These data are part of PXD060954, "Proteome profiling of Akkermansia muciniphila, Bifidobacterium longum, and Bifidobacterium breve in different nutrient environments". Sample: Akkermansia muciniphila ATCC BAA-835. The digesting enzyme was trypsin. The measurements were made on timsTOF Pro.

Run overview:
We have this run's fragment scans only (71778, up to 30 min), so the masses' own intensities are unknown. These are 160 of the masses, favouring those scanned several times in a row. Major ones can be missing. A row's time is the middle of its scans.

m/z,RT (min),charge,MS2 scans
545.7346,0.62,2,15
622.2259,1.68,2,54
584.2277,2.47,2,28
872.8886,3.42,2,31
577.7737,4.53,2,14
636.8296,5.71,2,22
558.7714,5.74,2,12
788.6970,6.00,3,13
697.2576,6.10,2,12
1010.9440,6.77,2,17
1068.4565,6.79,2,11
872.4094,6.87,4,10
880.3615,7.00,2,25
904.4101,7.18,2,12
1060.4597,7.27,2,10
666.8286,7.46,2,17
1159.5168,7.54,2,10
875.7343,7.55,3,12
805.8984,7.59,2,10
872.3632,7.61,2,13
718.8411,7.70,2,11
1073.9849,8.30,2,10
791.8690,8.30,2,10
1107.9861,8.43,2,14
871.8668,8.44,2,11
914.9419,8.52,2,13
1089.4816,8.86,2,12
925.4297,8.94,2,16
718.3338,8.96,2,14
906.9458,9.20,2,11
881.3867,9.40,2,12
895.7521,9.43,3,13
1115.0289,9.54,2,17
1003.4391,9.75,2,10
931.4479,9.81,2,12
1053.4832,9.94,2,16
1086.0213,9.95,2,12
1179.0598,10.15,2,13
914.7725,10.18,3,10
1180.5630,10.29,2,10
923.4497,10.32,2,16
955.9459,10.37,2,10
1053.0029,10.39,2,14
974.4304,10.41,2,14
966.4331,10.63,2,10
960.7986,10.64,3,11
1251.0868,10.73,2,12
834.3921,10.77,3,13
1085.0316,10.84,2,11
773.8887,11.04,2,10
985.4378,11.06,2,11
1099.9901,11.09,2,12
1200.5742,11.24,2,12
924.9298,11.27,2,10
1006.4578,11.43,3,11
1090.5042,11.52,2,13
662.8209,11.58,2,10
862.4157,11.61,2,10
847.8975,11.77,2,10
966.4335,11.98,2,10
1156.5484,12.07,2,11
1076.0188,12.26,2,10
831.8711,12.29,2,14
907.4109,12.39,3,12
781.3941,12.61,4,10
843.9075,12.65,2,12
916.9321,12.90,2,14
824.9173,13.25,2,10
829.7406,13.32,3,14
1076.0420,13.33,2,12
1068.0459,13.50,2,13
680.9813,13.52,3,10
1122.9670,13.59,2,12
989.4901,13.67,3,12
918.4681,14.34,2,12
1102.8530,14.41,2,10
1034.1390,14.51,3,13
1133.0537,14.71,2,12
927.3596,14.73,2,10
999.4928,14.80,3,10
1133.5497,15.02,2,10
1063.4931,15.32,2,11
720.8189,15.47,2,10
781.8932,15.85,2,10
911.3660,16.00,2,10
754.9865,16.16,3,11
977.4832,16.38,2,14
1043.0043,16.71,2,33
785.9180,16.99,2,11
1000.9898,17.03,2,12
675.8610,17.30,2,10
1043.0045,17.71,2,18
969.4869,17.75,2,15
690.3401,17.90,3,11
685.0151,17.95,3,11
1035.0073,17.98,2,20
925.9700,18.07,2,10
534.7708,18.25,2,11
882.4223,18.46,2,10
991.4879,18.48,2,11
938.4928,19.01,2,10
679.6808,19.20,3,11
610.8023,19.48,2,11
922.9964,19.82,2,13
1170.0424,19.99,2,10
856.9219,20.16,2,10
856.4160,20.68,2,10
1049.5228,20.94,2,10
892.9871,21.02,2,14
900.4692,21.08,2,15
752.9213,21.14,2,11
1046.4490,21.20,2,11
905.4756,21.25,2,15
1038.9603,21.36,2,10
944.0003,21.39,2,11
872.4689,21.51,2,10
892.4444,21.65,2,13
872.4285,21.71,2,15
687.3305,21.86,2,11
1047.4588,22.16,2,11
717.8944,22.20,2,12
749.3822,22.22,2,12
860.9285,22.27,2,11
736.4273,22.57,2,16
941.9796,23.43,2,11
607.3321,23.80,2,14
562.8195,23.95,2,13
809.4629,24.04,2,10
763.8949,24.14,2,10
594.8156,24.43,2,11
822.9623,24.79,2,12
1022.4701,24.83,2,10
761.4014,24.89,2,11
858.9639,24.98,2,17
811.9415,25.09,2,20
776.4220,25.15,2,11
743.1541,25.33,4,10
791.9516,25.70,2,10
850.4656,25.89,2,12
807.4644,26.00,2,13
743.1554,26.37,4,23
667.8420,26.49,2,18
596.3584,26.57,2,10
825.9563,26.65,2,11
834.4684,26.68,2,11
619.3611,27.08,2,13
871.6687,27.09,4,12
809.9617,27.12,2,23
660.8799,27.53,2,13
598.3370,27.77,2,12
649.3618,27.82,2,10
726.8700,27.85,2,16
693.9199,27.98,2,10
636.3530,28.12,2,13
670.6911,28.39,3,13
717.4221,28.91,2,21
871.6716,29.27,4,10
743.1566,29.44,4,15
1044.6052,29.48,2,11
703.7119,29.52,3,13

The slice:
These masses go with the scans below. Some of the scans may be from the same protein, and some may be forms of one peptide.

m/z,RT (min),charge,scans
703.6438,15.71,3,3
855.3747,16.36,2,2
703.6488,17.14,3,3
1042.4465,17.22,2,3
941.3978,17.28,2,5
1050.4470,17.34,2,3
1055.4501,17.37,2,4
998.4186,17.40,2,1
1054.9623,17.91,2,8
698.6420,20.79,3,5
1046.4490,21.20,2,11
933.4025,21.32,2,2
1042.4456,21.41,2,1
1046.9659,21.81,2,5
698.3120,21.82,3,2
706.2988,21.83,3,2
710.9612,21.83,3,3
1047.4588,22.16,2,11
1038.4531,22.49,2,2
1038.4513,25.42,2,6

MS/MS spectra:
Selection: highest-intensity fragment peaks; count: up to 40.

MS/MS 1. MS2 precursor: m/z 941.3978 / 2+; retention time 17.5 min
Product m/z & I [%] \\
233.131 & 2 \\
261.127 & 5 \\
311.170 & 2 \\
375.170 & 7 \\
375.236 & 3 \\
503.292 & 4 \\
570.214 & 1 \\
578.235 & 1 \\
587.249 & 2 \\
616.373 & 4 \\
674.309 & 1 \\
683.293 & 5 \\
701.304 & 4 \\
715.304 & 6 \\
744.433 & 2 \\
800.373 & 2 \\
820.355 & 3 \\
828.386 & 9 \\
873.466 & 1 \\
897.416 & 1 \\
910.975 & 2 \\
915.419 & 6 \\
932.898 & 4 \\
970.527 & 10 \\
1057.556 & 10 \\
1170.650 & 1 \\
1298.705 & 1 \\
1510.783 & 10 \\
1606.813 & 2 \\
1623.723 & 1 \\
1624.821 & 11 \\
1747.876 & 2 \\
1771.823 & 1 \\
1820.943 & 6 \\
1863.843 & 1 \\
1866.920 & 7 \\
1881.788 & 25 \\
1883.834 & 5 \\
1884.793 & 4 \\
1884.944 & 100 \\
Proposed peptide: GDAQDTIVDM[+15.9949]LENC[+57.0215]ER 85%
Protein: Uncharacterized protein (Amuc_1213, B2URF3)
Fragment ions: 1881.788 prec, 683.293 b7-H2O, 701.304 b7, 820.355 y6, 800.373 b8, 570.214 b6-H2O, 578.235 y4

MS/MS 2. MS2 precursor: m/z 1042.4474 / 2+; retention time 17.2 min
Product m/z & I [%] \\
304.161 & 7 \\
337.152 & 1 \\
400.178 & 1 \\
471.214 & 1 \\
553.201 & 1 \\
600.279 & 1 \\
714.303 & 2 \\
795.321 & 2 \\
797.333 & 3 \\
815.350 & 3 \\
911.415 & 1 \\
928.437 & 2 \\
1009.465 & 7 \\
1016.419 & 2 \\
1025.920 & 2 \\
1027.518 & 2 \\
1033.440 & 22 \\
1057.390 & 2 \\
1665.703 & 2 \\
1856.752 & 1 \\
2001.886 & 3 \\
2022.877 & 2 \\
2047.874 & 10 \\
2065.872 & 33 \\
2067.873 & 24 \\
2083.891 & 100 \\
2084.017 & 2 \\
Proposed peptide: LNGDAQDTIVDMLENC[+47.9847]ER 35%
Protein: Uncharacterized protein (Amuc_1213, B2URF3), if the peptide is right
Fragment ions: 2083.891 prec, 1033.440 prec-H2O^2, 304.161 y2, 815.350 b8, 797.333 b8-H2O, 1057.390 y8, 928.437 b9, 714.303 b7, 1027.518 b10, 471.214 b5, 911.415 b9-NH3, 1856.752 y16, 400.178 b4

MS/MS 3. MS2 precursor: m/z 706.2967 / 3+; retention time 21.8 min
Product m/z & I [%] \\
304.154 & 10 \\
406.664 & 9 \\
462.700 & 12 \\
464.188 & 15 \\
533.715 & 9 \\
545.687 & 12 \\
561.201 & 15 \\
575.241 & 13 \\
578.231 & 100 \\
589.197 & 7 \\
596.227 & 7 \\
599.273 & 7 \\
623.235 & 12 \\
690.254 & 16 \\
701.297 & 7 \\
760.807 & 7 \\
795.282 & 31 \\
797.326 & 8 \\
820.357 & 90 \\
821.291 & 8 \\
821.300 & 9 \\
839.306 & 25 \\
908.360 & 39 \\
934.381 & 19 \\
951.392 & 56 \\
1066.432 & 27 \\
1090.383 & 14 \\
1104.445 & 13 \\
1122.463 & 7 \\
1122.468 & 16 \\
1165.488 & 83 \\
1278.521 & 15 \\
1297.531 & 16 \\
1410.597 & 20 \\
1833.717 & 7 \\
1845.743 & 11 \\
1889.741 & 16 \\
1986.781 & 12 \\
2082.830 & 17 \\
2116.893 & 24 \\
Proposed peptide: LNGDAQDTIVDMLENC[+57.0215]ER plus an aluminium ion in place of three protons (+23.958 Da), site not determined 90%
Protein: Uncharacterized protein (Amuc_1213, B2URF3)
Fragment ions: 578.231 y4, 820.357 y6, 1165.488 y9, 951.392 y7, 908.360 y15-NH3^2, 1066.432 y8, 839.306 b8, 1410.597 b13, 934.381 b9-H2O, 1889.741 y16, 1297.531 b12, 690.254 y5-NH3, 464.188 y3, 561.201 y4-NH3, 623.235 b6, 1986.781 y17-NH3, 304.154 y2, 821.300 b8-H2O, 533.715 y8^2

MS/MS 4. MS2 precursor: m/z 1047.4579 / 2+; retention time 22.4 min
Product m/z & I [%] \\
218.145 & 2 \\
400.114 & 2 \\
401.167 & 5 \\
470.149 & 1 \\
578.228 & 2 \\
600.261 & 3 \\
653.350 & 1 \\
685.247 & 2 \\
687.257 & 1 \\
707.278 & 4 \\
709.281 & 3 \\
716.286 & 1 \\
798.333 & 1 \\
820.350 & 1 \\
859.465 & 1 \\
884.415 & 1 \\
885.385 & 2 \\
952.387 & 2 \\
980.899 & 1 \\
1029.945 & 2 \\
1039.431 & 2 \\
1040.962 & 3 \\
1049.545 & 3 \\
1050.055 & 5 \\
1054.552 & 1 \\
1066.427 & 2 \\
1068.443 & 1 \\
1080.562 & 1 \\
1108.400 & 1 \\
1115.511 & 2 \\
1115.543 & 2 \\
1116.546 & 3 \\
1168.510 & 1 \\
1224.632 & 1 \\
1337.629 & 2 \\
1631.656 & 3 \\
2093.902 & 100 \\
Relative to scan 3, this peptide measures about 22.97 Da lighter. The peaks in common include that scan's y4, y6 and y8. Moved by the same mass: that scan's b6 to 600.261.
Proposed peptide: LN[+0.9840]GDAQDTIVDMLENC[+57.0215]ER 85%
Protein: Uncharacterized protein (Amuc_1213, B2URF3)
Fragment ions: 2093.902 prec, 401.167 b4, 707.278 y5, 600.261 b6, 578.228 y4, 1066.427 y8, 798.333 b8-H2O, 820.350 y6

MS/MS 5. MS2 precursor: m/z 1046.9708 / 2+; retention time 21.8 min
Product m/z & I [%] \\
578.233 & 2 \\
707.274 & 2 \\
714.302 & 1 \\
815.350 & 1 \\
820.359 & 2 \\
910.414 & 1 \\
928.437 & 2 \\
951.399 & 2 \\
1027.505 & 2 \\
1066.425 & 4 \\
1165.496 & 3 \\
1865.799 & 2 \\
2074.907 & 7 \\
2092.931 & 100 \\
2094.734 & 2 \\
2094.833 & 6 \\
Against scan 4, this peptide measures about 0.97 Da lighter. Recurring here: scan 4's y4, y5, y6 and y8.
Proposed peptide: LNGDAQDTIVDMLENC[+57.0215]ER 90%
Protein: Uncharacterized protein (Amuc_1213, B2URF3)
Fragment ions: 2092.931 prec, 1066.425 y8, 1165.496 y9, 707.274 y5, 1027.505 b10, 1865.799 y16, 928.437 b9, 820.359 y6, 578.233 y4, 951.399 y7, 714.302 b7, 815.350 b8

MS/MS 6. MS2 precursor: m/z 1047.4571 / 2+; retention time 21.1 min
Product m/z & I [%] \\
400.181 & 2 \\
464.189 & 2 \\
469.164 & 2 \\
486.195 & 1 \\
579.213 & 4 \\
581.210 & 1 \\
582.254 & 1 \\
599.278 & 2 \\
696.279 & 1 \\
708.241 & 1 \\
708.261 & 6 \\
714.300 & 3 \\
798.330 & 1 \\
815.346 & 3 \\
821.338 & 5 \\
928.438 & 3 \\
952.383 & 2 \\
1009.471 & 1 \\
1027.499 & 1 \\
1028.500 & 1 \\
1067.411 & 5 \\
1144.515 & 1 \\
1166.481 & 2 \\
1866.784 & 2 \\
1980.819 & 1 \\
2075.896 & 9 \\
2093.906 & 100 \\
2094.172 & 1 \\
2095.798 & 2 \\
Relative to scan 5, this peptide measures about 0.97 Da heavier. The peaks in common include scan 5's b7, b8, b9 and b10. Shifted by that mass: that scan's y4 to 579.213, y5 to 708.261, y6 to 821.338, y7 to 952.383, y8 to 1067.411.
Proposed peptide: LNGDAQDTIVDMLEN[+0.9840]C[+57.0215]ER 99%
Protein: Uncharacterized protein (Amuc_1213, B2URF3)
Fragment ions: 2093.906 prec, 708.261 y5, 1067.411 y8, 821.338 y6, 579.213 y4, 928.438 b9, 815.346 b8, 714.300 b7, 599.278 b6, 400.181 b4, 464.189 y3, 952.383 y7, 1866.784 y16, 1166.481 y9, 1980.819 y17, 1028.500 b10 M+1, 798.330 b8-NH3, 1027.499 b10, 582.254 b6-NH3

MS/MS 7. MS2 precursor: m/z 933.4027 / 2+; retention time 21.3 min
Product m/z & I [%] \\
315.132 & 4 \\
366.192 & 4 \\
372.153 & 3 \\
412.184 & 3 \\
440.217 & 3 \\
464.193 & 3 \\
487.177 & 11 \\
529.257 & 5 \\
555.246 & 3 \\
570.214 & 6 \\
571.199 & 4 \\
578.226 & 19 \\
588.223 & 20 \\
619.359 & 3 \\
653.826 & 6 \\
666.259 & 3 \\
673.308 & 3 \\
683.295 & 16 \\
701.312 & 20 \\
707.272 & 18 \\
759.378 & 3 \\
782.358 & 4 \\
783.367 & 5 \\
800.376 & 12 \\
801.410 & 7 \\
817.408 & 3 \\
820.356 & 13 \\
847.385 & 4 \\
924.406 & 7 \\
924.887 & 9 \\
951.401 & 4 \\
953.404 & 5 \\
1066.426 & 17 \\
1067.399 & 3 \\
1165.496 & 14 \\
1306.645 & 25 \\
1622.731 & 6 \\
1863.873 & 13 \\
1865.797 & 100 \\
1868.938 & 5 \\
Compared with scan 1, the neutral mass is about 15.99 Da lighter. Recurring here: that scan's b7, b8, y4 and y6.
Proposed peptide: GDAQDTIVDMLENC[+57.0215]ER 99%
Protein: Uncharacterized protein (Amuc_1213, B2URF3)
Fragment ions: 1865.797 prec, 701.312 b7, 588.223 b6, 578.226 y4, 707.272 y5, 1066.426 y8, 683.295 b7-H2O, 1165.496 y9, 820.356 y6, 800.376 b8, 487.177 b5, 924.887 prec-NH3^2, 924.406 prec-H2O^2, 1622.731 y13, 570.214 b6-H2O, 783.367 b8-NH3, 782.358 b8-H2O, 951.401 y7, 571.199 b6-NH3, 315.132 internal DAQ, 847.385 y14^2, 372.153 b4, 464.193 y3

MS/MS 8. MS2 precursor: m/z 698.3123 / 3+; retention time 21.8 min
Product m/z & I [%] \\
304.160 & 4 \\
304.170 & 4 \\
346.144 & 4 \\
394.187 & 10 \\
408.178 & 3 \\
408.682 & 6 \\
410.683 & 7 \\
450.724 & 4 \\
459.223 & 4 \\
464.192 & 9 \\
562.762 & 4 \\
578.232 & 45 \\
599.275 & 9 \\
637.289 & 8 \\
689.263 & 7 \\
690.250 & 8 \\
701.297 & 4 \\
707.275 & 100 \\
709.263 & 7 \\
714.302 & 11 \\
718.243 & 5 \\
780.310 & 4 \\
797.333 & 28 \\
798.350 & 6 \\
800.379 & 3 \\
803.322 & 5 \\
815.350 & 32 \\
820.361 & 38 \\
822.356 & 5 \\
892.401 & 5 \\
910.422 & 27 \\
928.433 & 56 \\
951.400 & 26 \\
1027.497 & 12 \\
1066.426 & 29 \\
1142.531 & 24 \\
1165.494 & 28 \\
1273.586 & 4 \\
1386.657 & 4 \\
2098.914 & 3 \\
Same neutral mass as scan 5, at another charge and at about the same time. Recurring here: that scan's b9, b10, y4, y5, y6, y7, y8 and y9.
Proposed peptide: LNGDAQDTIVDMLENC[+57.0215]ER 99%
Protein: Uncharacterized protein (Amuc_1213, B2URF3)
Fragment ions: 707.275 y5, 928.433 b9, 578.232 y4, 820.361 y6, 815.350 b8, 1066.426 y8, 797.333 b8-H2O, 1165.494 y9, 910.422 b9-H2O, 951.400 y7, 1142.531 b11, 1027.497 b10, 714.302 b7, 599.275 b6, 464.192 y3, 690.250 y5-NH3, 410.683 y6^2, 689.263 y5-H2O, 1386.657 b13, 304.160 y2, 459.223 internal IVDM, 346.144 internal VDM

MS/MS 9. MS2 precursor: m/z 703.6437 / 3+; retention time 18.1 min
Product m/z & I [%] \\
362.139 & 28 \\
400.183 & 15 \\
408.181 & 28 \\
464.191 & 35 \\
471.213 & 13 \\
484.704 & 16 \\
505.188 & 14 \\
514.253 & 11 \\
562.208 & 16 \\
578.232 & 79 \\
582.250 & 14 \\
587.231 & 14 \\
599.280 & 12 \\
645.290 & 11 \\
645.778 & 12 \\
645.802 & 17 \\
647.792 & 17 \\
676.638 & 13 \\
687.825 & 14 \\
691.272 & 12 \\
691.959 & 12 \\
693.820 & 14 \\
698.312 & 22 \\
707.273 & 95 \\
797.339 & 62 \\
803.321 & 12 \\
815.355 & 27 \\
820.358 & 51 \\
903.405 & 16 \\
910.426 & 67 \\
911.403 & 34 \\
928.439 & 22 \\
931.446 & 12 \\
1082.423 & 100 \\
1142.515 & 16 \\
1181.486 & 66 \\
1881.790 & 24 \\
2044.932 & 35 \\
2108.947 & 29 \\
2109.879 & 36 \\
Against scan 5, the neutral mass is about 15.98 Da heavier. The peaks in common include scan 5's b8, b9, y4, y5 and y6. Shifted by that mass: scan 5's y8 to 1082.423, y9 to 1181.486, y16 to 1881.790.
Proposed peptide: LNGDAQDTIVDM[+15.9949]LENC[+57.0215]ER 99%
Protein: Uncharacterized protein (Amuc_1213, B2URF3)
Fragment ions: 1082.423 y8, 707.273 y5, 578.232 y4, 910.426 b9-H2O, 1181.486 y9, 797.339 b8-H2O, 820.358 y6, 464.191 y3, 911.403 b9-NH3, 362.139 internal VDM[+15.9949], 815.355 b8, 1881.790 y16, 928.439 b9, 698.312 y11^2, 647.792 y10^2, 1142.515 b11, 400.183 b4, 582.250 b6-NH3, 471.213 b5, 803.321 y6-NH3, 599.280 b6

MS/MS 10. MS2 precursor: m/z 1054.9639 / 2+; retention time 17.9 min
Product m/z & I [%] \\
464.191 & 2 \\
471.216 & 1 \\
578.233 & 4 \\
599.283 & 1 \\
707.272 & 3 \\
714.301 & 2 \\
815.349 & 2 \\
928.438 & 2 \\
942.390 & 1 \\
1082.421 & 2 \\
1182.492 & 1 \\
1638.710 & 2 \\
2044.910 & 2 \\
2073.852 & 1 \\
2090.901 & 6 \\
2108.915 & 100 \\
Same neutral mass as scan 9, at another charge and at about the same time. The peaks in common include that scan's b5, b6, b8, b9, y3, y4, y5 and y8.
Proposed peptide: LNGDAQDTIVDM[+15.9949]LENC[+57.0215]ER 90%
Protein: Uncharacterized protein (Amuc_1213, B2URF3)
Fragment ions: 2108.915 prec, 578.233 y4, 707.272 y5, 714.301 b7, 1082.421 y8, 1638.710 y13, 928.438 b9, 815.349 b8, 464.191 y3, 471.216 b5, 599.283 b6

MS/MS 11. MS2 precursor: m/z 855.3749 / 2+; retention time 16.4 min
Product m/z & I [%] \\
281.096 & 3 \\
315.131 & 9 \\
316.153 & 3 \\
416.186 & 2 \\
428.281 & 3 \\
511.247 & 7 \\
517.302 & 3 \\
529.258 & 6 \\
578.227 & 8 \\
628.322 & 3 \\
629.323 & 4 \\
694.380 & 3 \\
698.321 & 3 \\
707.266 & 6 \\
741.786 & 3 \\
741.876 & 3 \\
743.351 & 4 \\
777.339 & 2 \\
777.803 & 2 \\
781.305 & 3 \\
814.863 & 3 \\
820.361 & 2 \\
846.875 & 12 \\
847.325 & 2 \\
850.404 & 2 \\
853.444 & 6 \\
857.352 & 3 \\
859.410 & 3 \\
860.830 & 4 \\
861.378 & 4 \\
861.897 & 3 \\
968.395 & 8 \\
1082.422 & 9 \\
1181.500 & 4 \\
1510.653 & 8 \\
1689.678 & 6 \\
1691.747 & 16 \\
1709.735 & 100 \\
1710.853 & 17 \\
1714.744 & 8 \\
Compared with scan 1, the neutral mass is about 172.05 Da lighter. Shared peaks include that scan's y4 and y6. Shifted by that mass: that scan's b7 to 529.258 (b5 here), b8 to 628.322 (b6 here).
Proposed peptide: AQDTIVDM[+15.9949]LENC[+57.0215]ER 99%
Protein: Uncharacterized protein (Amuc_1213, B2URF3)
Fragment ions: 1709.735 prec, 846.875 prec-NH3^2, 1082.422 y8, 315.131 b3, 578.227 y4, 1510.653 y12, 511.247 b5-H2O, 707.266 y5, 529.258 b5, 1181.500 y9, 743.351 b7, 628.322 b6, 698.321 y11^2, 820.361 y6, 416.186 b4

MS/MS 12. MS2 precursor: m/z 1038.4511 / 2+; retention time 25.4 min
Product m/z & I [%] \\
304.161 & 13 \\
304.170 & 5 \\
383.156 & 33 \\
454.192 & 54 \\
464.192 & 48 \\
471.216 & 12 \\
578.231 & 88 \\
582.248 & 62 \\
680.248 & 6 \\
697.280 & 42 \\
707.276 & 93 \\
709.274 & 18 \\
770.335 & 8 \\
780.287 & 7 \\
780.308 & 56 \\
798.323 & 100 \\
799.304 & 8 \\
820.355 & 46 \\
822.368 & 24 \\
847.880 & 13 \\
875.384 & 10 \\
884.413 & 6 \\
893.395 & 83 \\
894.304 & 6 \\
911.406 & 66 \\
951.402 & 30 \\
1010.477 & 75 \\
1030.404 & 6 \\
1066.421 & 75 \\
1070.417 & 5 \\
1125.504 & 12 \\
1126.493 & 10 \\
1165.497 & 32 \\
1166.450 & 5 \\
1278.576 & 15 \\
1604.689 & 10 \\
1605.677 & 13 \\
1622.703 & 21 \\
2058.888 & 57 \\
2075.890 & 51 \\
Compared with scan 8, the neutral mass is about 17.03 Da lighter. Recurring here: scan 8's y2, y3, y4, y5, y6, y7, y8 and y9. Shifted by that mass: scan 8's b6 to 582.248, b7 to 697.280, b8 to 798.323, b9 to 911.406, b10 to 1010.477.
Proposed peptide: LN[-17.0265]GDAQDTIVDMLENC[+57.0215]ER 70%
Protein: Uncharacterized protein (Amuc_1213, B2URF3), if the peptide is right
Fragment ions: 798.323 b8, 707.276 y5, 578.231 y4, 893.395 b9-H2O, 1066.421 y8, 1010.477 b10, 911.406 b9, 582.248 b6, 780.308 b8-H2O, 454.192 b5, 2075.890 prec, 464.192 y3, 820.355 y6, 697.280 b7, 383.156 b4, 1165.497 y9, 951.402 y7, 1622.703 y13, 1278.576 y10, 304.161 y2, 1605.677 y13-NH3, 1125.504 b11, 1604.689 y13-H2O, 680.248 b7-NH3

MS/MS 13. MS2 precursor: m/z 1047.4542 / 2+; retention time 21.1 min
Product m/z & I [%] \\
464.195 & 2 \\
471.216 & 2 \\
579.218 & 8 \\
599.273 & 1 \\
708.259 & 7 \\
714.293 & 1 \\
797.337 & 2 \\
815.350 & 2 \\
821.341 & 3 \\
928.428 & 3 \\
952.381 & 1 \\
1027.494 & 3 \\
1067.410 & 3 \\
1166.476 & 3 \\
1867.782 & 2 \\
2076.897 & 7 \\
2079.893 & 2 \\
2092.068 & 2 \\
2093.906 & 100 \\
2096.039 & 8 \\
Same precursor as scan 6 and at about the same time. Recurring here: scan 6's b10, y3, y4, y5, y6, y7, y8 and y9.
Proposed peptide: LNGDAQDTIVDMLEN[+0.9840]C[+57.0215]ER 98%
Protein: Uncharacterized protein (Amuc_1213, B2URF3)
Fragment ions: 2093.906 prec, 579.218 y4, 708.259 y5, 821.341 y6, 928.428 b9, 1067.410 y8, 1166.476 y9, 1027.494 b10, 815.350 b8, 464.195 y3, 471.216 b5, 797.337 b8-H2O, 952.381 y7, 714.293 b7, 599.273 b6

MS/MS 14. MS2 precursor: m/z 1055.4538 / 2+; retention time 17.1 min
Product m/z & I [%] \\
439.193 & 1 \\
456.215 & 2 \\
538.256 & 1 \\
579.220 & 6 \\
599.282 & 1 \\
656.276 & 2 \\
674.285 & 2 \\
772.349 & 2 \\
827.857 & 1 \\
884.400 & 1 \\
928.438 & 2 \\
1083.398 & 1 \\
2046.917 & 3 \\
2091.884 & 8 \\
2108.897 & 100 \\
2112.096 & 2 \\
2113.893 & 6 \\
Against scan 10, the neutral mass is about 0.98 Da heavier. Shared peaks include scan 10's b6 and b9. Shifted by that mass: scan 10's y4 to 579.220, y8 to 1083.398.
Proposed peptide: LNGDAQDTIVDM[+15.9949]LEN[+0.9840]C[+57.0215]ER 55%
Protein: Uncharacterized protein (Amuc_1213, B2URF3), if the peptide is right
Fragment ions: 579.220 y4, 928.438 b9, 599.282 b6, 1083.398 y8

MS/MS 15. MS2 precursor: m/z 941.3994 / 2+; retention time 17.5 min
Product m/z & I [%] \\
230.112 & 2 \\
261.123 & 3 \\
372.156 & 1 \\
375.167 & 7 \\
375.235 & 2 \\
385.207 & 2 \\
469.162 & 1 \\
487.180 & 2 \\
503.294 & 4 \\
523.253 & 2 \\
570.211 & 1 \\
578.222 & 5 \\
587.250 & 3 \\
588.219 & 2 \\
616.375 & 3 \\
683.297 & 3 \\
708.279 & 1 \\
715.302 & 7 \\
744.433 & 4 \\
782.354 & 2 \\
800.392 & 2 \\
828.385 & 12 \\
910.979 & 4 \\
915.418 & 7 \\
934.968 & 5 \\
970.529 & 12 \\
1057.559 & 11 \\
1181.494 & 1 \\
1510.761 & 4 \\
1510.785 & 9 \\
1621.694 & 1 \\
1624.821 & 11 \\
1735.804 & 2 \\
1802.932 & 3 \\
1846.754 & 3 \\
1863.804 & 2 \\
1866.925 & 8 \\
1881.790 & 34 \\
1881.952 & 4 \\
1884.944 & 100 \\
Compared with scan 7, the neutral mass is about 15.99 Da heavier. Recurring here: that scan's b4, b5, b6 and b8. Shifted by that mass: scan 7's y9 to 1181.494.
Proposed peptide: GDAQDTIVDM[+15.9949]LENC[+57.0215]ER 80%
Protein: Uncharacterized protein (Amuc_1213, B2URF3), if the peptide is right
Fragment ions: 915.418 b9, 683.297 b7-H2O, 487.180 b5, 588.219 b6, 782.354 b8-H2O, 800.392 b8, 570.211 b6-H2O, 469.162 b5-H2O, 1181.494 y9, 1621.694 y13-NH3, 372.156 b4

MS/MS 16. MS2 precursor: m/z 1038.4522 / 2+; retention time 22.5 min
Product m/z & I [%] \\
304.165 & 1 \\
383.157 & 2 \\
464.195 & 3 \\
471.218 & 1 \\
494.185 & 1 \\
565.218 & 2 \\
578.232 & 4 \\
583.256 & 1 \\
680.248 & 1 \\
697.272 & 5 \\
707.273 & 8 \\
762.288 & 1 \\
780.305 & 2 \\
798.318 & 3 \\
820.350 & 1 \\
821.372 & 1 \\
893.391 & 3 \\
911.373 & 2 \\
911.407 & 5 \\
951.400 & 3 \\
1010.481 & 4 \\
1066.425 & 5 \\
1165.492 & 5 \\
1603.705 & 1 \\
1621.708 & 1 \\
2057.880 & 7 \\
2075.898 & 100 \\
Against scan 8, this peptide measures about 17.03 Da lighter. Recurring here: that scan's y2, y3, y4, y5, y6, y7, y8 and y9. Moved by the same mass: that scan's b7 to 697.272, b8 to 798.318, b9 to 911.407, b10 to 1010.481.
Proposed peptide: LNGDAQ[-17.0265]DTIVDMLENC[+57.0215]ER 50%; alternatively LN[-17.0265]GDAQDTIVDMLENC[+57.0215]ER 20%
Localization is not certain.
Protein: Uncharacterized protein (Amuc_1213, B2URF3), if the peptide is right
Fragment ions (first sequence): 2075.898 prec, 707.273 y5, 911.407 b9, 1165.492 y9, 1066.425 y8, 697.272 b7, 578.232 y4, 1010.481 b10, 951.400 y7, 893.391 b9-H2O, 798.318 b8, 464.195 y3, 780.305 b8-H2O, 565.218 b6-NH3, 383.157 b4-NH3, 304.165 y2, 471.218 b5, 680.248 b7-NH3, 820.350 y6, 583.256 y9^2

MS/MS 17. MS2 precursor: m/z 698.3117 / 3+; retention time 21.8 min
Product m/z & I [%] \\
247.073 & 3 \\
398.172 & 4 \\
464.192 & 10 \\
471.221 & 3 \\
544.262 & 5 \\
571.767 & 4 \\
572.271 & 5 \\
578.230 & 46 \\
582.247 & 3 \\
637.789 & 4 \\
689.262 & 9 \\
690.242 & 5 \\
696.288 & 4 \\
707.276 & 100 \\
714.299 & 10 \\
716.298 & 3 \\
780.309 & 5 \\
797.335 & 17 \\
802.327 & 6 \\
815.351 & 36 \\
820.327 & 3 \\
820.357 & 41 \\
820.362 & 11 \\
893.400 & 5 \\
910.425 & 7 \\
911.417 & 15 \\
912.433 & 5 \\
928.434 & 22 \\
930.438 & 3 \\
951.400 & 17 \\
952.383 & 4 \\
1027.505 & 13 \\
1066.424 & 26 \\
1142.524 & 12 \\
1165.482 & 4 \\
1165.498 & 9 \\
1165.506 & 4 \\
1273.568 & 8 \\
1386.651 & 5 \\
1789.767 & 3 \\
The same precursor as scan 8 and at about the same time. The peaks in common include scan 8's b13, y3, y4, y5, y6, y7, y8 and y9.
Proposed peptide: LNGDAQDTIVDMLENC[+57.0215]ER 99%
Protein: Uncharacterized protein (Amuc_1213, B2URF3)
Fragment ions: 707.276 y5, 578.230 y4, 815.351 b8, 1066.424 y8, 928.434 b9, 951.400 y7, 797.335 b8-H2O, 911.417 b9-NH3, 1027.505 b10, 1142.524 b11, 820.362 y6, 464.192 y3, 714.299 b7, 689.262 y5-H2O, 1165.498 y9, 1273.568 b12, 910.425 b9-H2O, 690.242 y5-NH3, 1386.651 b13, 696.288 b7-H2O, 1789.767 b16, 471.221 b5, 247.073 internal DM, 582.247 b6-NH3

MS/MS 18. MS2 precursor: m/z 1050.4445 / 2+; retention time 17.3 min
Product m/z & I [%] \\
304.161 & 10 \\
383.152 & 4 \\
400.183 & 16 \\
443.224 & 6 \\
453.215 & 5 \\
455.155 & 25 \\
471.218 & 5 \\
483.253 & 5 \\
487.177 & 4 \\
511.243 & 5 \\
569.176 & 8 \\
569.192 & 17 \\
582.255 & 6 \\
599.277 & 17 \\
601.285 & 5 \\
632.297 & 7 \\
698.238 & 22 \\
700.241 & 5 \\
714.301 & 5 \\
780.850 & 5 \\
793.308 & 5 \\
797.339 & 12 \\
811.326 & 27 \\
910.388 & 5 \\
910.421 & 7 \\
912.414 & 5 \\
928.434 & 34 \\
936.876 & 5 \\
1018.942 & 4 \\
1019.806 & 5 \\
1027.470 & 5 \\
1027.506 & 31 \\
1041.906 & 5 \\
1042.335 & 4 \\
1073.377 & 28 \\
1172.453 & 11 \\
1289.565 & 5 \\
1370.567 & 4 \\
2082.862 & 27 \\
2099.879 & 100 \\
Relative to scan 9, this peptide measures about 9.03 Da lighter. The peaks in common include that scan's b4, b5, b6 and b9. Shifted by that mass: that scan's y3 to 455.155, y4 to 569.192, y5 to 698.238, y6 to 811.326, y8 to 1073.377.
Proposed peptide: LNGDAQDTIVDM[+15.9949]LENC[+47.9847]ER 90%
Protein: Uncharacterized protein (Amuc_1213, B2URF3)
Fragment ions: 2099.879 prec, 928.434 b9, 1027.506 b10, 1073.377 y8, 811.326 y6, 455.155 y3, 698.238 y5, 599.277 b6, 569.192 y4, 400.183 b4, 797.339 b8-H2O, 1172.453 y9, 304.161 y2, 910.421 b9-H2O, 582.255 b6-NH3, 443.224 a5, 936.876 y16^2, 714.301 b7, 471.218 b5, 1289.565 b12, 453.215 b5-H2O, 793.308 y6-H2O, 383.152 b4-NH3

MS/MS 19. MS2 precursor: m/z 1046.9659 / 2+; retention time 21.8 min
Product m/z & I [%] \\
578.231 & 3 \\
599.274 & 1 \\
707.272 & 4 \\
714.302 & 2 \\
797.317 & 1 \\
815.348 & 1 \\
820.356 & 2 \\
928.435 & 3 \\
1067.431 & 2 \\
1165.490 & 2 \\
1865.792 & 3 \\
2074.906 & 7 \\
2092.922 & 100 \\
The same neutral mass as scan 8, in a different charge state and at about the same time. Recurring here: scan 8's b6, b7, b8, b9, y4, y5, y6 and y9.
Proposed peptide: LNGDAQDTIVDMLENC[+57.0215]ER 90%
Protein: Uncharacterized protein (Amuc_1213, B2URF3)
Fragment ions: 2092.922 prec, 707.272 y5, 578.231 y4, 1865.792 y16, 928.435 b9, 714.302 b7, 1165.490 y9, 820.356 y6, 815.348 b8, 599.274 b6

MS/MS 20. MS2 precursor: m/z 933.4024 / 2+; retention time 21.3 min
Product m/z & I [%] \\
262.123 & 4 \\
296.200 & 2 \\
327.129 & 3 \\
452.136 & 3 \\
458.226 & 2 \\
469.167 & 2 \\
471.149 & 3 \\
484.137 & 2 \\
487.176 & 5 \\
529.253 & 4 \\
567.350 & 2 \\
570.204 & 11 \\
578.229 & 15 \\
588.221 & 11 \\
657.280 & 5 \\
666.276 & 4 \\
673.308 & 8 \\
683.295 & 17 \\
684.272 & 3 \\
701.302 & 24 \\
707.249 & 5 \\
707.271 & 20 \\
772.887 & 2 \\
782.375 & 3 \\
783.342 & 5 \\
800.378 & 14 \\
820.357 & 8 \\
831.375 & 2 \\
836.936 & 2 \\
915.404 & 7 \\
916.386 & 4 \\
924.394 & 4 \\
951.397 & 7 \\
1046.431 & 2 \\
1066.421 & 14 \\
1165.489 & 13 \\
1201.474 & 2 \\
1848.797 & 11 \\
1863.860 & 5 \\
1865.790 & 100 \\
The same precursor as scan 7 and at about the same time. Shared peaks include scan 7's b7, b8, y4, y5, y6, y7, y8 and y9.
Proposed peptide: GDAQDTIVDMLENC[+57.0215]ER 99%
Protein: Uncharacterized protein (Amuc_1213, B2URF3)
Fragment ions: 1865.790 prec, 701.302 b7, 707.271 y5, 683.295 b7-H2O, 578.229 y4, 1066.421 y8, 800.378 b8, 1165.489 y9, 570.204 b6-H2O, 588.221 b6, 820.357 y6, 673.308 a7, 951.397 y7, 915.404 b9, 783.342 b8-NH3, 487.176 b5, 924.394 prec-H2O^2, 684.272 b7-NH3, 1046.431 b10, 469.167 b5-H2O

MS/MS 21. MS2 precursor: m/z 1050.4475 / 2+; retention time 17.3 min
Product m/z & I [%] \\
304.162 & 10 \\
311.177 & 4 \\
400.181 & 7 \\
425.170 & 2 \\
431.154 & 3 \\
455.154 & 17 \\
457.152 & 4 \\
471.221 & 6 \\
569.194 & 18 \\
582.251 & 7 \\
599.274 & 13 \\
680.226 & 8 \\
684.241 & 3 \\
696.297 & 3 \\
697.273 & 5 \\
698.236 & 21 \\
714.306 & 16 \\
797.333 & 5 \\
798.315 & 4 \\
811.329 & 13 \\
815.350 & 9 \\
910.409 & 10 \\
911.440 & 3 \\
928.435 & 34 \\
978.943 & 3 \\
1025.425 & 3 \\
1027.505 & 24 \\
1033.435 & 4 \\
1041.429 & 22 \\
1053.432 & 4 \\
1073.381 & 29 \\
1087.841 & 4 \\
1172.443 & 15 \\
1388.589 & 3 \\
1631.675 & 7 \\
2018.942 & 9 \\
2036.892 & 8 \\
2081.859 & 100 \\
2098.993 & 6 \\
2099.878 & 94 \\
The same precursor as scan 18 and at about the same time. Shared peaks include scan 18's b10, y2, y3, y4, y5, y6, y8 and y9.
Proposed peptide: LNGDAQDTIVDM[+15.9949]LENC[+47.9847]ER 90%
Protein: Uncharacterized protein (Amuc_1213, B2URF3)
Fragment ions: 2099.878 prec, 928.435 b9, 1073.381 y8, 1027.505 b10, 1041.429 prec-H2O^2, 698.236 y5, 569.194 y4, 455.154 y3, 714.306 b7, 1172.443 y9, 811.329 y6, 599.274 b6, 910.409 b9-H2O, 304.162 y2, 815.350 b8, 680.226 y5-H2O, 400.181 b4, 582.251 b6-NH3, 471.221 b5, 697.273 b7-NH3, 797.333 b8-H2O, 798.315 b8-NH3, 696.297 b7-H2O

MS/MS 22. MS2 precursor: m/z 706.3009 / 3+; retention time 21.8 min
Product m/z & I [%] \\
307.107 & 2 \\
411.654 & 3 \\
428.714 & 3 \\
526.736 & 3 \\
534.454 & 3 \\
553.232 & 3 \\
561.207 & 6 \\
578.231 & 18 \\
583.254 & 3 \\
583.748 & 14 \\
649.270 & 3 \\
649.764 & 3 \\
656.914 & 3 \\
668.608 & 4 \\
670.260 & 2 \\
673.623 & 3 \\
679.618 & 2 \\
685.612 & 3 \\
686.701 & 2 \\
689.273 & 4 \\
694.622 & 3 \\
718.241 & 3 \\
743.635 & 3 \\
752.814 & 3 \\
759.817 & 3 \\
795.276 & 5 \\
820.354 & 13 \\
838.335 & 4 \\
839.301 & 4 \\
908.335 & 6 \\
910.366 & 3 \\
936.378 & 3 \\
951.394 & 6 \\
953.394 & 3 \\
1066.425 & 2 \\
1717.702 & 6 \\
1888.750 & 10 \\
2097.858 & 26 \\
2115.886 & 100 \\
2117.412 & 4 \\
Proposed peptide: LNGDAQDTIVDMLENC[+57.0215]ER with an aluminium ion in place of three protons (+23.958 Da); the site is not settled 40%
Protein: Uncharacterized protein (Amuc_1213, B2URF3), if the peptide is right
Fragment ions: 578.231 y4, 820.354 y6, 1717.702 y14, 951.394 y7, 561.207 y4-NH3, 689.273 y5-H2O, 839.301 b8, 583.254 y9^2, 936.378 y16-H2O^2, 759.817 y12^2, 1066.425 y8

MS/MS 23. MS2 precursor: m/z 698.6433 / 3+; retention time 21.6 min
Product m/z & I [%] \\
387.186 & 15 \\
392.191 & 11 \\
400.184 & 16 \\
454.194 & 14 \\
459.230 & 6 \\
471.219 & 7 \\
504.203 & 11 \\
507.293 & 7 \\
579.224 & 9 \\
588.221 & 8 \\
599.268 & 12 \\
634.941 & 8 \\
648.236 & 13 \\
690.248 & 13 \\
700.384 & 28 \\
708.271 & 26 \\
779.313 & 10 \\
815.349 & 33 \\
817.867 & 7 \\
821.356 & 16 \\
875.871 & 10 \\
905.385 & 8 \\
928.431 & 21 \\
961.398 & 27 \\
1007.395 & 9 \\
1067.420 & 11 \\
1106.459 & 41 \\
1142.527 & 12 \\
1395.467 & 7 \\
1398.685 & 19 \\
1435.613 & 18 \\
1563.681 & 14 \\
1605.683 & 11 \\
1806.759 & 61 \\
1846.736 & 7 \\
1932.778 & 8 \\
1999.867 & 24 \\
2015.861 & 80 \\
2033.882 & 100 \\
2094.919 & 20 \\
The same neutral mass as scan 6, at another charge and at about the same time. Recurring here: scan 6's b4, b6, b8, b9, y4, y5, y6 and y8.
Proposed peptide: LNGDAQDTIVDMLEN[+0.9840]C[+57.0215]ER 90%
Protein: Uncharacterized protein (Amuc_1213, B2URF3)
Fragment ions: 815.349 b8, 708.271 y5, 928.431 b9, 400.184 b4, 821.356 y6, 454.194 b5-NH3, 690.248 y5-H2O, 1142.527 b11, 599.268 b6, 1605.683 y13-H2O, 1067.420 y8, 579.224 y4, 905.385 y15^2, 471.219 b5, 459.230 internal IVDM

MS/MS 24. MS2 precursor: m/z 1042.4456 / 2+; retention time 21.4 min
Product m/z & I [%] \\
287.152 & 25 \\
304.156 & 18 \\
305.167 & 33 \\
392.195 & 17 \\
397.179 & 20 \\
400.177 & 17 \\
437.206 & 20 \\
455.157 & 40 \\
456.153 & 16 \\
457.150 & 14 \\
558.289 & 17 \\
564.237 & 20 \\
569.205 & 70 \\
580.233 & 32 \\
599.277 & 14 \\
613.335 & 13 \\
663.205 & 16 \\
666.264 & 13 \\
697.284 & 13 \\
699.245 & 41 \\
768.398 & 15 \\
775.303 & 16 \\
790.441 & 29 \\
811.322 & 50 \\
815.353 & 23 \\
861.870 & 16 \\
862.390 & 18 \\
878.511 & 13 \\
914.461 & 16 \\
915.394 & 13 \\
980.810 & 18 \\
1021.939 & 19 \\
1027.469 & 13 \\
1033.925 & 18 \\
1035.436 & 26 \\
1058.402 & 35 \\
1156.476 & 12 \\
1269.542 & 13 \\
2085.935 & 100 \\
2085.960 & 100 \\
Proposed peptide: LNGDAQDTIVDMLENC[+47.9847]ER 35%
Protein: Uncharacterized protein (Amuc_1213, B2URF3), if the peptide is right
Fragment ions: 569.205 y4, 811.322 y6, 455.157 y3, 815.353 b8, 304.156 y2, 1033.925 prec-NH3^2, 400.177 b4, 599.277 b6, 1269.542 y10, 697.284 b7-NH3, 1156.476 y9

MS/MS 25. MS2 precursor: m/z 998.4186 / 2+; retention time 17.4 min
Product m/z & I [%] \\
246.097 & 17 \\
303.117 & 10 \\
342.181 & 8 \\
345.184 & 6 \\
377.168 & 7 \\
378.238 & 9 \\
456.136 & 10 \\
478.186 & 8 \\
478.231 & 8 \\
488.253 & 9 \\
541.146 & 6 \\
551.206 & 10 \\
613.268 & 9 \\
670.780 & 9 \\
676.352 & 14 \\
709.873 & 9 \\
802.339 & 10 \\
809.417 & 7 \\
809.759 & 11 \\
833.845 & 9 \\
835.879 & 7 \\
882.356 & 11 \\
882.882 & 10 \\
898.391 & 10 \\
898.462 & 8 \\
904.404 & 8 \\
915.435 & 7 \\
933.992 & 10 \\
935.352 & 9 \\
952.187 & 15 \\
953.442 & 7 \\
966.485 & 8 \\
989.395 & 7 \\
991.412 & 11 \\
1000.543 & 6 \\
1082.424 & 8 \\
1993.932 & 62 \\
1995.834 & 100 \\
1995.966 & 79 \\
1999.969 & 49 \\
Proposed peptide: NGDAQDTIVDM[+15.9949]LENC[+57.0215]ER 60%
Protein: Uncharacterized protein (Amuc_1213, B2URF3), if the peptide is right
Fragment ions: 1995.834 prec, 802.339 y6-H2O, 1082.424 y8

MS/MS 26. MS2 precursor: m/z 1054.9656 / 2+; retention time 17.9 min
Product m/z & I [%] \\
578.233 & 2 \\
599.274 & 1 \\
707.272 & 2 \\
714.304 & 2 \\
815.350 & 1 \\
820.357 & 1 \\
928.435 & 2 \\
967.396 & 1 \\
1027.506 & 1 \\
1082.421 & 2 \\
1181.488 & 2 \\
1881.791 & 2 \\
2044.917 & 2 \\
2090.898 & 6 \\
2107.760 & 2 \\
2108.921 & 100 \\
The same precursor as scan 10 and at about the same time. Recurring here: scan 10's b6, b7, b8, b9, y4, y5 and y8.
Proposed peptide: LNGDAQDTIVDM[+15.9949]LENC[+57.0215]ER 90%
Protein: Uncharacterized protein (Amuc_1213, B2URF3)
Fragment ions: 2108.921 prec, 1082.421 y8, 1881.791 y16, 707.272 y5, 928.435 b9, 1181.488 y9, 714.304 b7, 578.233 y4, 1027.506 b10, 820.357 y6, 815.350 b8, 599.274 b6, 967.396 y7

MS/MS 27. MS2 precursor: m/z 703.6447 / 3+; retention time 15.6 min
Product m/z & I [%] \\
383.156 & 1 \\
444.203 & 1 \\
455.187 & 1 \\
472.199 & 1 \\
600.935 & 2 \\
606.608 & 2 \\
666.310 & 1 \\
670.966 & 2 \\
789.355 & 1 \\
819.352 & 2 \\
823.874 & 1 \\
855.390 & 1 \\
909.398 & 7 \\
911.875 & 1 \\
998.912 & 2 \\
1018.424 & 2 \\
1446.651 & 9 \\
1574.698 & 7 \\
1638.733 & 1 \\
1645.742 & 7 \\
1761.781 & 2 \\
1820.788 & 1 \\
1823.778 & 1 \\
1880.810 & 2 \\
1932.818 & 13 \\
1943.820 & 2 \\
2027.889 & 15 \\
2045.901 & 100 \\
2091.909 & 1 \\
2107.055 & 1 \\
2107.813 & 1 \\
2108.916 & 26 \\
Proposed peptide: LNGDAQDTIVDM[+15.9949]LENC[+57.0215]ER 60%
Protein: Uncharacterized protein (Amuc_1213, B2URF3), if the peptide is right
Fragment ions: 2108.916 prec, 1446.651 y12-CH4SO, 1645.742 b15, 1018.424 y8-CH4SO, 1638.733 y13, 383.156 b4-NH3, 855.390 y14^2

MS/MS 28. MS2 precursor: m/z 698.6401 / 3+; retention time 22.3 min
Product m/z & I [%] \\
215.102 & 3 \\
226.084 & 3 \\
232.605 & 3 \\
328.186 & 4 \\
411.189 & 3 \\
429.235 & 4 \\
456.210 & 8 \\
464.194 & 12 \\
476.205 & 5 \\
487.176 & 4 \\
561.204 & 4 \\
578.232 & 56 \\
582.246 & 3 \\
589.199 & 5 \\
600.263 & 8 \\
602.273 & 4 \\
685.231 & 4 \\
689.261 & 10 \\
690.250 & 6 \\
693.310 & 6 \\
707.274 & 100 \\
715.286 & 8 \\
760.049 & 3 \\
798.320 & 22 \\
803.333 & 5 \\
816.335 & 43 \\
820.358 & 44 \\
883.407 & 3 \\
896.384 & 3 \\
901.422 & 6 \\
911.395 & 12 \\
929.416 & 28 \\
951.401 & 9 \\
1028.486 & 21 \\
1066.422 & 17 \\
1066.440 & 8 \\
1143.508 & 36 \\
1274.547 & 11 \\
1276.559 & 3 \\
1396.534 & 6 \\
Same neutral mass as scan 4, at another charge and at about the same time. The peaks in common include that scan's b6, y4, y5, y6 and y8.
Proposed peptide: LN[+0.9840]GDAQDTIVDMLENC[+57.0215]ER 90%
Protein: Uncharacterized protein (Amuc_1213, B2URF3)
Fragment ions: 707.274 y5, 578.232 y4, 820.358 y6, 816.335 b8, 1143.508 b11, 929.416 b9, 798.320 b8-H2O, 1028.486 b10, 1066.422 y8, 464.194 y3, 911.395 b9-H2O, 1274.547 b12, 689.261 y5-H2O, 951.401 y7, 600.263 b6, 715.286 b7, 690.250 y5-NH3, 901.422 a9, 803.333 y6-NH3, 476.205 y7^2, 429.235 internal DTIV, 328.186 internal IVD, 561.204 y4-NH3, 896.384 y15-NH3^2, 582.246 b6-H2O, 215.102 internal VD

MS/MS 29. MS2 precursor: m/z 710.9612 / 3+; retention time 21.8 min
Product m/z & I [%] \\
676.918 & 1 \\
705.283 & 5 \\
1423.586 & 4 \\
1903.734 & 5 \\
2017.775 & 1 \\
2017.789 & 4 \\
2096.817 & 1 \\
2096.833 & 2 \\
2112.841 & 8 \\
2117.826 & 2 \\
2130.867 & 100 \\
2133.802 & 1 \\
Proposed peptide: LNGDAQDTIVDMLENC[+57.0215]ER and a calcium ion in place of two protons (+37.947 Da), position not fixed by the fragments 30%
Protein: Uncharacterized protein (Amuc_1213, B2URF3), if the peptide is right
Fragment ions: 2130.867 prec, 1903.734 y16, 705.283 prec-NH3^3, 2017.789 y17

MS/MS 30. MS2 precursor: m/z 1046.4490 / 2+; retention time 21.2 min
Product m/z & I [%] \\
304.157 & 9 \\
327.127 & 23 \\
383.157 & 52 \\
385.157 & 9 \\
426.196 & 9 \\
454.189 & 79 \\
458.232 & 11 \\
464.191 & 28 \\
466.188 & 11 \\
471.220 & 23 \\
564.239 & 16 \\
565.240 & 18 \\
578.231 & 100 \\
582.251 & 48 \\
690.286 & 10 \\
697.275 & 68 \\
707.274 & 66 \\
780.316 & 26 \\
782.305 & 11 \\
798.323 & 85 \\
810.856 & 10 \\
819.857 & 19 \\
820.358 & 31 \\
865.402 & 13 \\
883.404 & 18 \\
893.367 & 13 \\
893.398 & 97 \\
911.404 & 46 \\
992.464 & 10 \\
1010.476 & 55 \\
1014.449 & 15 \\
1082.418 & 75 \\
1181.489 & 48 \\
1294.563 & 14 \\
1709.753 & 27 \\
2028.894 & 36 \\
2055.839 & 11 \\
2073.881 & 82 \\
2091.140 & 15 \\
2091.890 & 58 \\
Against scan 9, the neutral mass is about 17.03 Da lighter. The peaks in common include that scan's y3, y4, y5, y6, y8 and y9. Moved by the same mass: scan 9's b4 to 383.157, b5 to 454.189, b6 to 582.251, b8 to 798.323, b9 to 911.404.
Proposed peptide: LN[-17.0265]GDAQDTIVDM[+15.9949]LENC[+57.0215]ER 70%
Protein: Uncharacterized protein (Amuc_1213, B2URF3), if the peptide is right
Fragment ions: 578.231 y4, 893.398 b9-H2O, 798.323 b8, 454.189 b5, 1082.418 y8, 697.275 b7, 707.274 y5, 2091.890 prec, 1010.476 b10, 383.157 b4, 1181.489 y9, 582.251 b6, 911.404 b9, 820.358 y6, 464.191 y3, 1709.753 y14, 780.316 b8-H2O, 819.857 y13^2, 564.239 b6-H2O, 1014.449 prec-CH4SO^2, 1294.563 y10, 810.856 y13-H2O^2, 992.464 b10-H2O, 304.157 y2, 426.196 a5

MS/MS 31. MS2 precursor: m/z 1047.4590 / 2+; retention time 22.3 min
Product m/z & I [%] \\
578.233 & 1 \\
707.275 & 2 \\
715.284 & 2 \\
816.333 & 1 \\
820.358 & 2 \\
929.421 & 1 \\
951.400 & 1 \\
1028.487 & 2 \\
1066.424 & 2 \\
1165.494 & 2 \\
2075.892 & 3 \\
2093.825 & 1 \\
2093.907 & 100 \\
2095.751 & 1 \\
The same precursor as scan 4 and at about the same time. Shared peaks include that scan's y4, y5, y6 and y8.
Proposed peptide: LN[+0.9840]GDAQDTIVDMLENC[+57.0215]ER 80%
Protein: Uncharacterized protein (Amuc_1213, B2URF3), if the peptide is right
Fragment ions: 2093.907 prec, 1066.424 y8, 1165.494 y9, 707.275 y5, 715.284 b7, 1028.487 b10, 820.358 y6, 929.421 b9, 951.400 y7, 816.333 b8, 578.233 y4

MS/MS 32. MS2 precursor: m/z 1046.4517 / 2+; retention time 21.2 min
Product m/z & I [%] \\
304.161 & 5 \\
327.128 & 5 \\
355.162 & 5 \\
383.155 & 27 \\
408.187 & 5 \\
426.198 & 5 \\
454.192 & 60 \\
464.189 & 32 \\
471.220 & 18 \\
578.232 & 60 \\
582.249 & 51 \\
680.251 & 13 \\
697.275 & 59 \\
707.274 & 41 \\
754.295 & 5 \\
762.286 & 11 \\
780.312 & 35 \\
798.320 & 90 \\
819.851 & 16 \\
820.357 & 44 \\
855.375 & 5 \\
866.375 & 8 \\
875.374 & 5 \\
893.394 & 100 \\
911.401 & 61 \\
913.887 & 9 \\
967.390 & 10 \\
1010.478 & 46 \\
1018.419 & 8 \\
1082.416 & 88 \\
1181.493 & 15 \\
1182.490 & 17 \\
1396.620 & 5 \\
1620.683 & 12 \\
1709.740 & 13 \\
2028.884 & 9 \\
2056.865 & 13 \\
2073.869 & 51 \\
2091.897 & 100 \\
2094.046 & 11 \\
Compared with scan 9, this peptide measures about 17.02 Da lighter. Shared peaks include scan 9's y3, y4, y5, y6, y8 and y9. Moved by the same mass: scan 9's b4 to 383.155, b5 to 454.192, b6 to 582.249, b8 to 798.320, b9 to 911.401.
Proposed peptide: LN[-17.0265]GDAQDTIVDM[+15.9949]LENC[+57.0215]ER 70%
Protein: Uncharacterized protein (Amuc_1213, B2URF3), if the peptide is right
Fragment ions: 893.394 b9-H2O, 2091.897 prec, 798.320 b8, 1082.416 y8, 911.401 b9, 578.232 y4, 454.192 b5, 697.275 b7, 582.249 b6, 1010.478 b10, 820.357 y6, 707.274 y5, 780.312 b8-H2O, 464.189 y3, 383.155 b4, 1182.490 y9 M+1, 819.851 y13^2, 1181.493 y9, 680.251 b7-NH3, 1709.740 y14, 1620.683 y13-H2O, 967.390 y7, 1018.419 y8-CH4SO, 304.161 y2, 355.162 a4, 855.375 y14^2, 426.198 a5

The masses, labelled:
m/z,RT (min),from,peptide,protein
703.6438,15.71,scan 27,LNGDAQDTIVDM[+15.9949]LENC[+57.0215]ER (uncertain),"Uncharacterized protein (B2URF3), if the peptide is right"
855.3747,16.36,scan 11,AQDTIVDM[+15.9949]LENC[+57.0215]ER,Uncharacterized protein (B2URF3)
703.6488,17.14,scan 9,LNGDAQDTIVDM[+15.9949]LENC[+57.0215]ER,Uncharacterized protein (B2URF3)
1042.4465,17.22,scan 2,LNGDAQDTIVDMLENC[+47.9847]ER (only a guess),"Uncharacterized protein (B2URF3), if the peptide is right"
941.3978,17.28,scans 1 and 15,GDAQDTIVDM[+15.9949]LENC[+57.0215]ER,Uncharacterized protein (B2URF3)
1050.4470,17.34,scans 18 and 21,LNGDAQDTIVDM[+15.9949]LENC[+47.9847]ER,Uncharacterized protein (B2URF3)
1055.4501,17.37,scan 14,LNGDAQDTIVDM[+15.9949]LEN[+0.9840]C[+57.0215]ER (uncertain),"Uncharacterized protein (B2URF3), if the peptide is right"
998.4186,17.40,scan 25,NGDAQDTIVDM[+15.9949]LENC[+57.0215]ER (uncertain),"Uncharacterized protein (B2URF3), if the peptide is right"
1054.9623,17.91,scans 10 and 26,LNGDAQDTIVDM[+15.9949]LENC[+57.0215]ER,Uncharacterized protein (B2URF3)
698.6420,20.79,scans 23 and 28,LNGDAQDTIVDMLEN[+0.9840]C[+57.0215]ER,Uncharacterized protein (B2URF3)
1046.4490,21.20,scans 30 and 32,LN[-17.0265]GDAQDTIVDM[+15.9949]LENC[+57.0215]ER (uncertain),"Uncharacterized protein (B2URF3), if the peptide is right"
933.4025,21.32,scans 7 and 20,GDAQDTIVDMLENC[+57.0215]ER,Uncharacterized protein (B2URF3)
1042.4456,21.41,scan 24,LNGDAQDTIVDMLENC[+47.9847]ER (only a guess),"Uncharacterized protein (B2URF3), if the peptide is right"
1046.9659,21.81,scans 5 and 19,LNGDAQDTIVDMLENC[+57.0215]ER,Uncharacterized protein (B2URF3)
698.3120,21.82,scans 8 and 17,LNGDAQDTIVDMLENC[+57.0215]ER,Uncharacterized protein (B2URF3)
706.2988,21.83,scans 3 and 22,"LNGDAQDTIVDMLENC[+57.0215]ER plus an aluminium ion in place of three protons (+23.958 Da), site not determined",Uncharacterized protein (B2URF3)
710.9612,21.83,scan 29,LNGDAQDTIVDMLENC[+57.0215]ER with a calcium ion in place of two protons (+37.947 Da) (unlocalised) (only a guess),"Uncharacterized protein (B2URF3), if the peptide is right"
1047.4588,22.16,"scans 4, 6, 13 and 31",LNGDAQDTIVDMLEN[+0.9840]C[+57.0215]ER,Uncharacterized protein (B2URF3)
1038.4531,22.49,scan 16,LNGDAQ[-17.0265]DTIVDMLENC[+57.0215]ER (uncertain),"Uncharacterized protein (B2URF3), if the peptide is right"
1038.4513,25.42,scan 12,LN[-17.0265]GDAQDTIVDMLENC[+57.0215]ER (uncertain),"Uncharacterized protein (B2URF3), if the peptide is right"

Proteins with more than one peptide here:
- Scans 1, 3, 4, 5, 6, 7, 8, 9, 10, 11, 13, 17, 18, 19, 20, 21, 23, 26 and 28: 3 peptides of Uncharacterized protein (Amuc_1213, B2URF3). These scans cover residues 91-108 of its 147 residues. Scans 2, 12, 14, 15, 16, 22, 24, 25, 27, 29, 30, 31 and 32 may belong here too.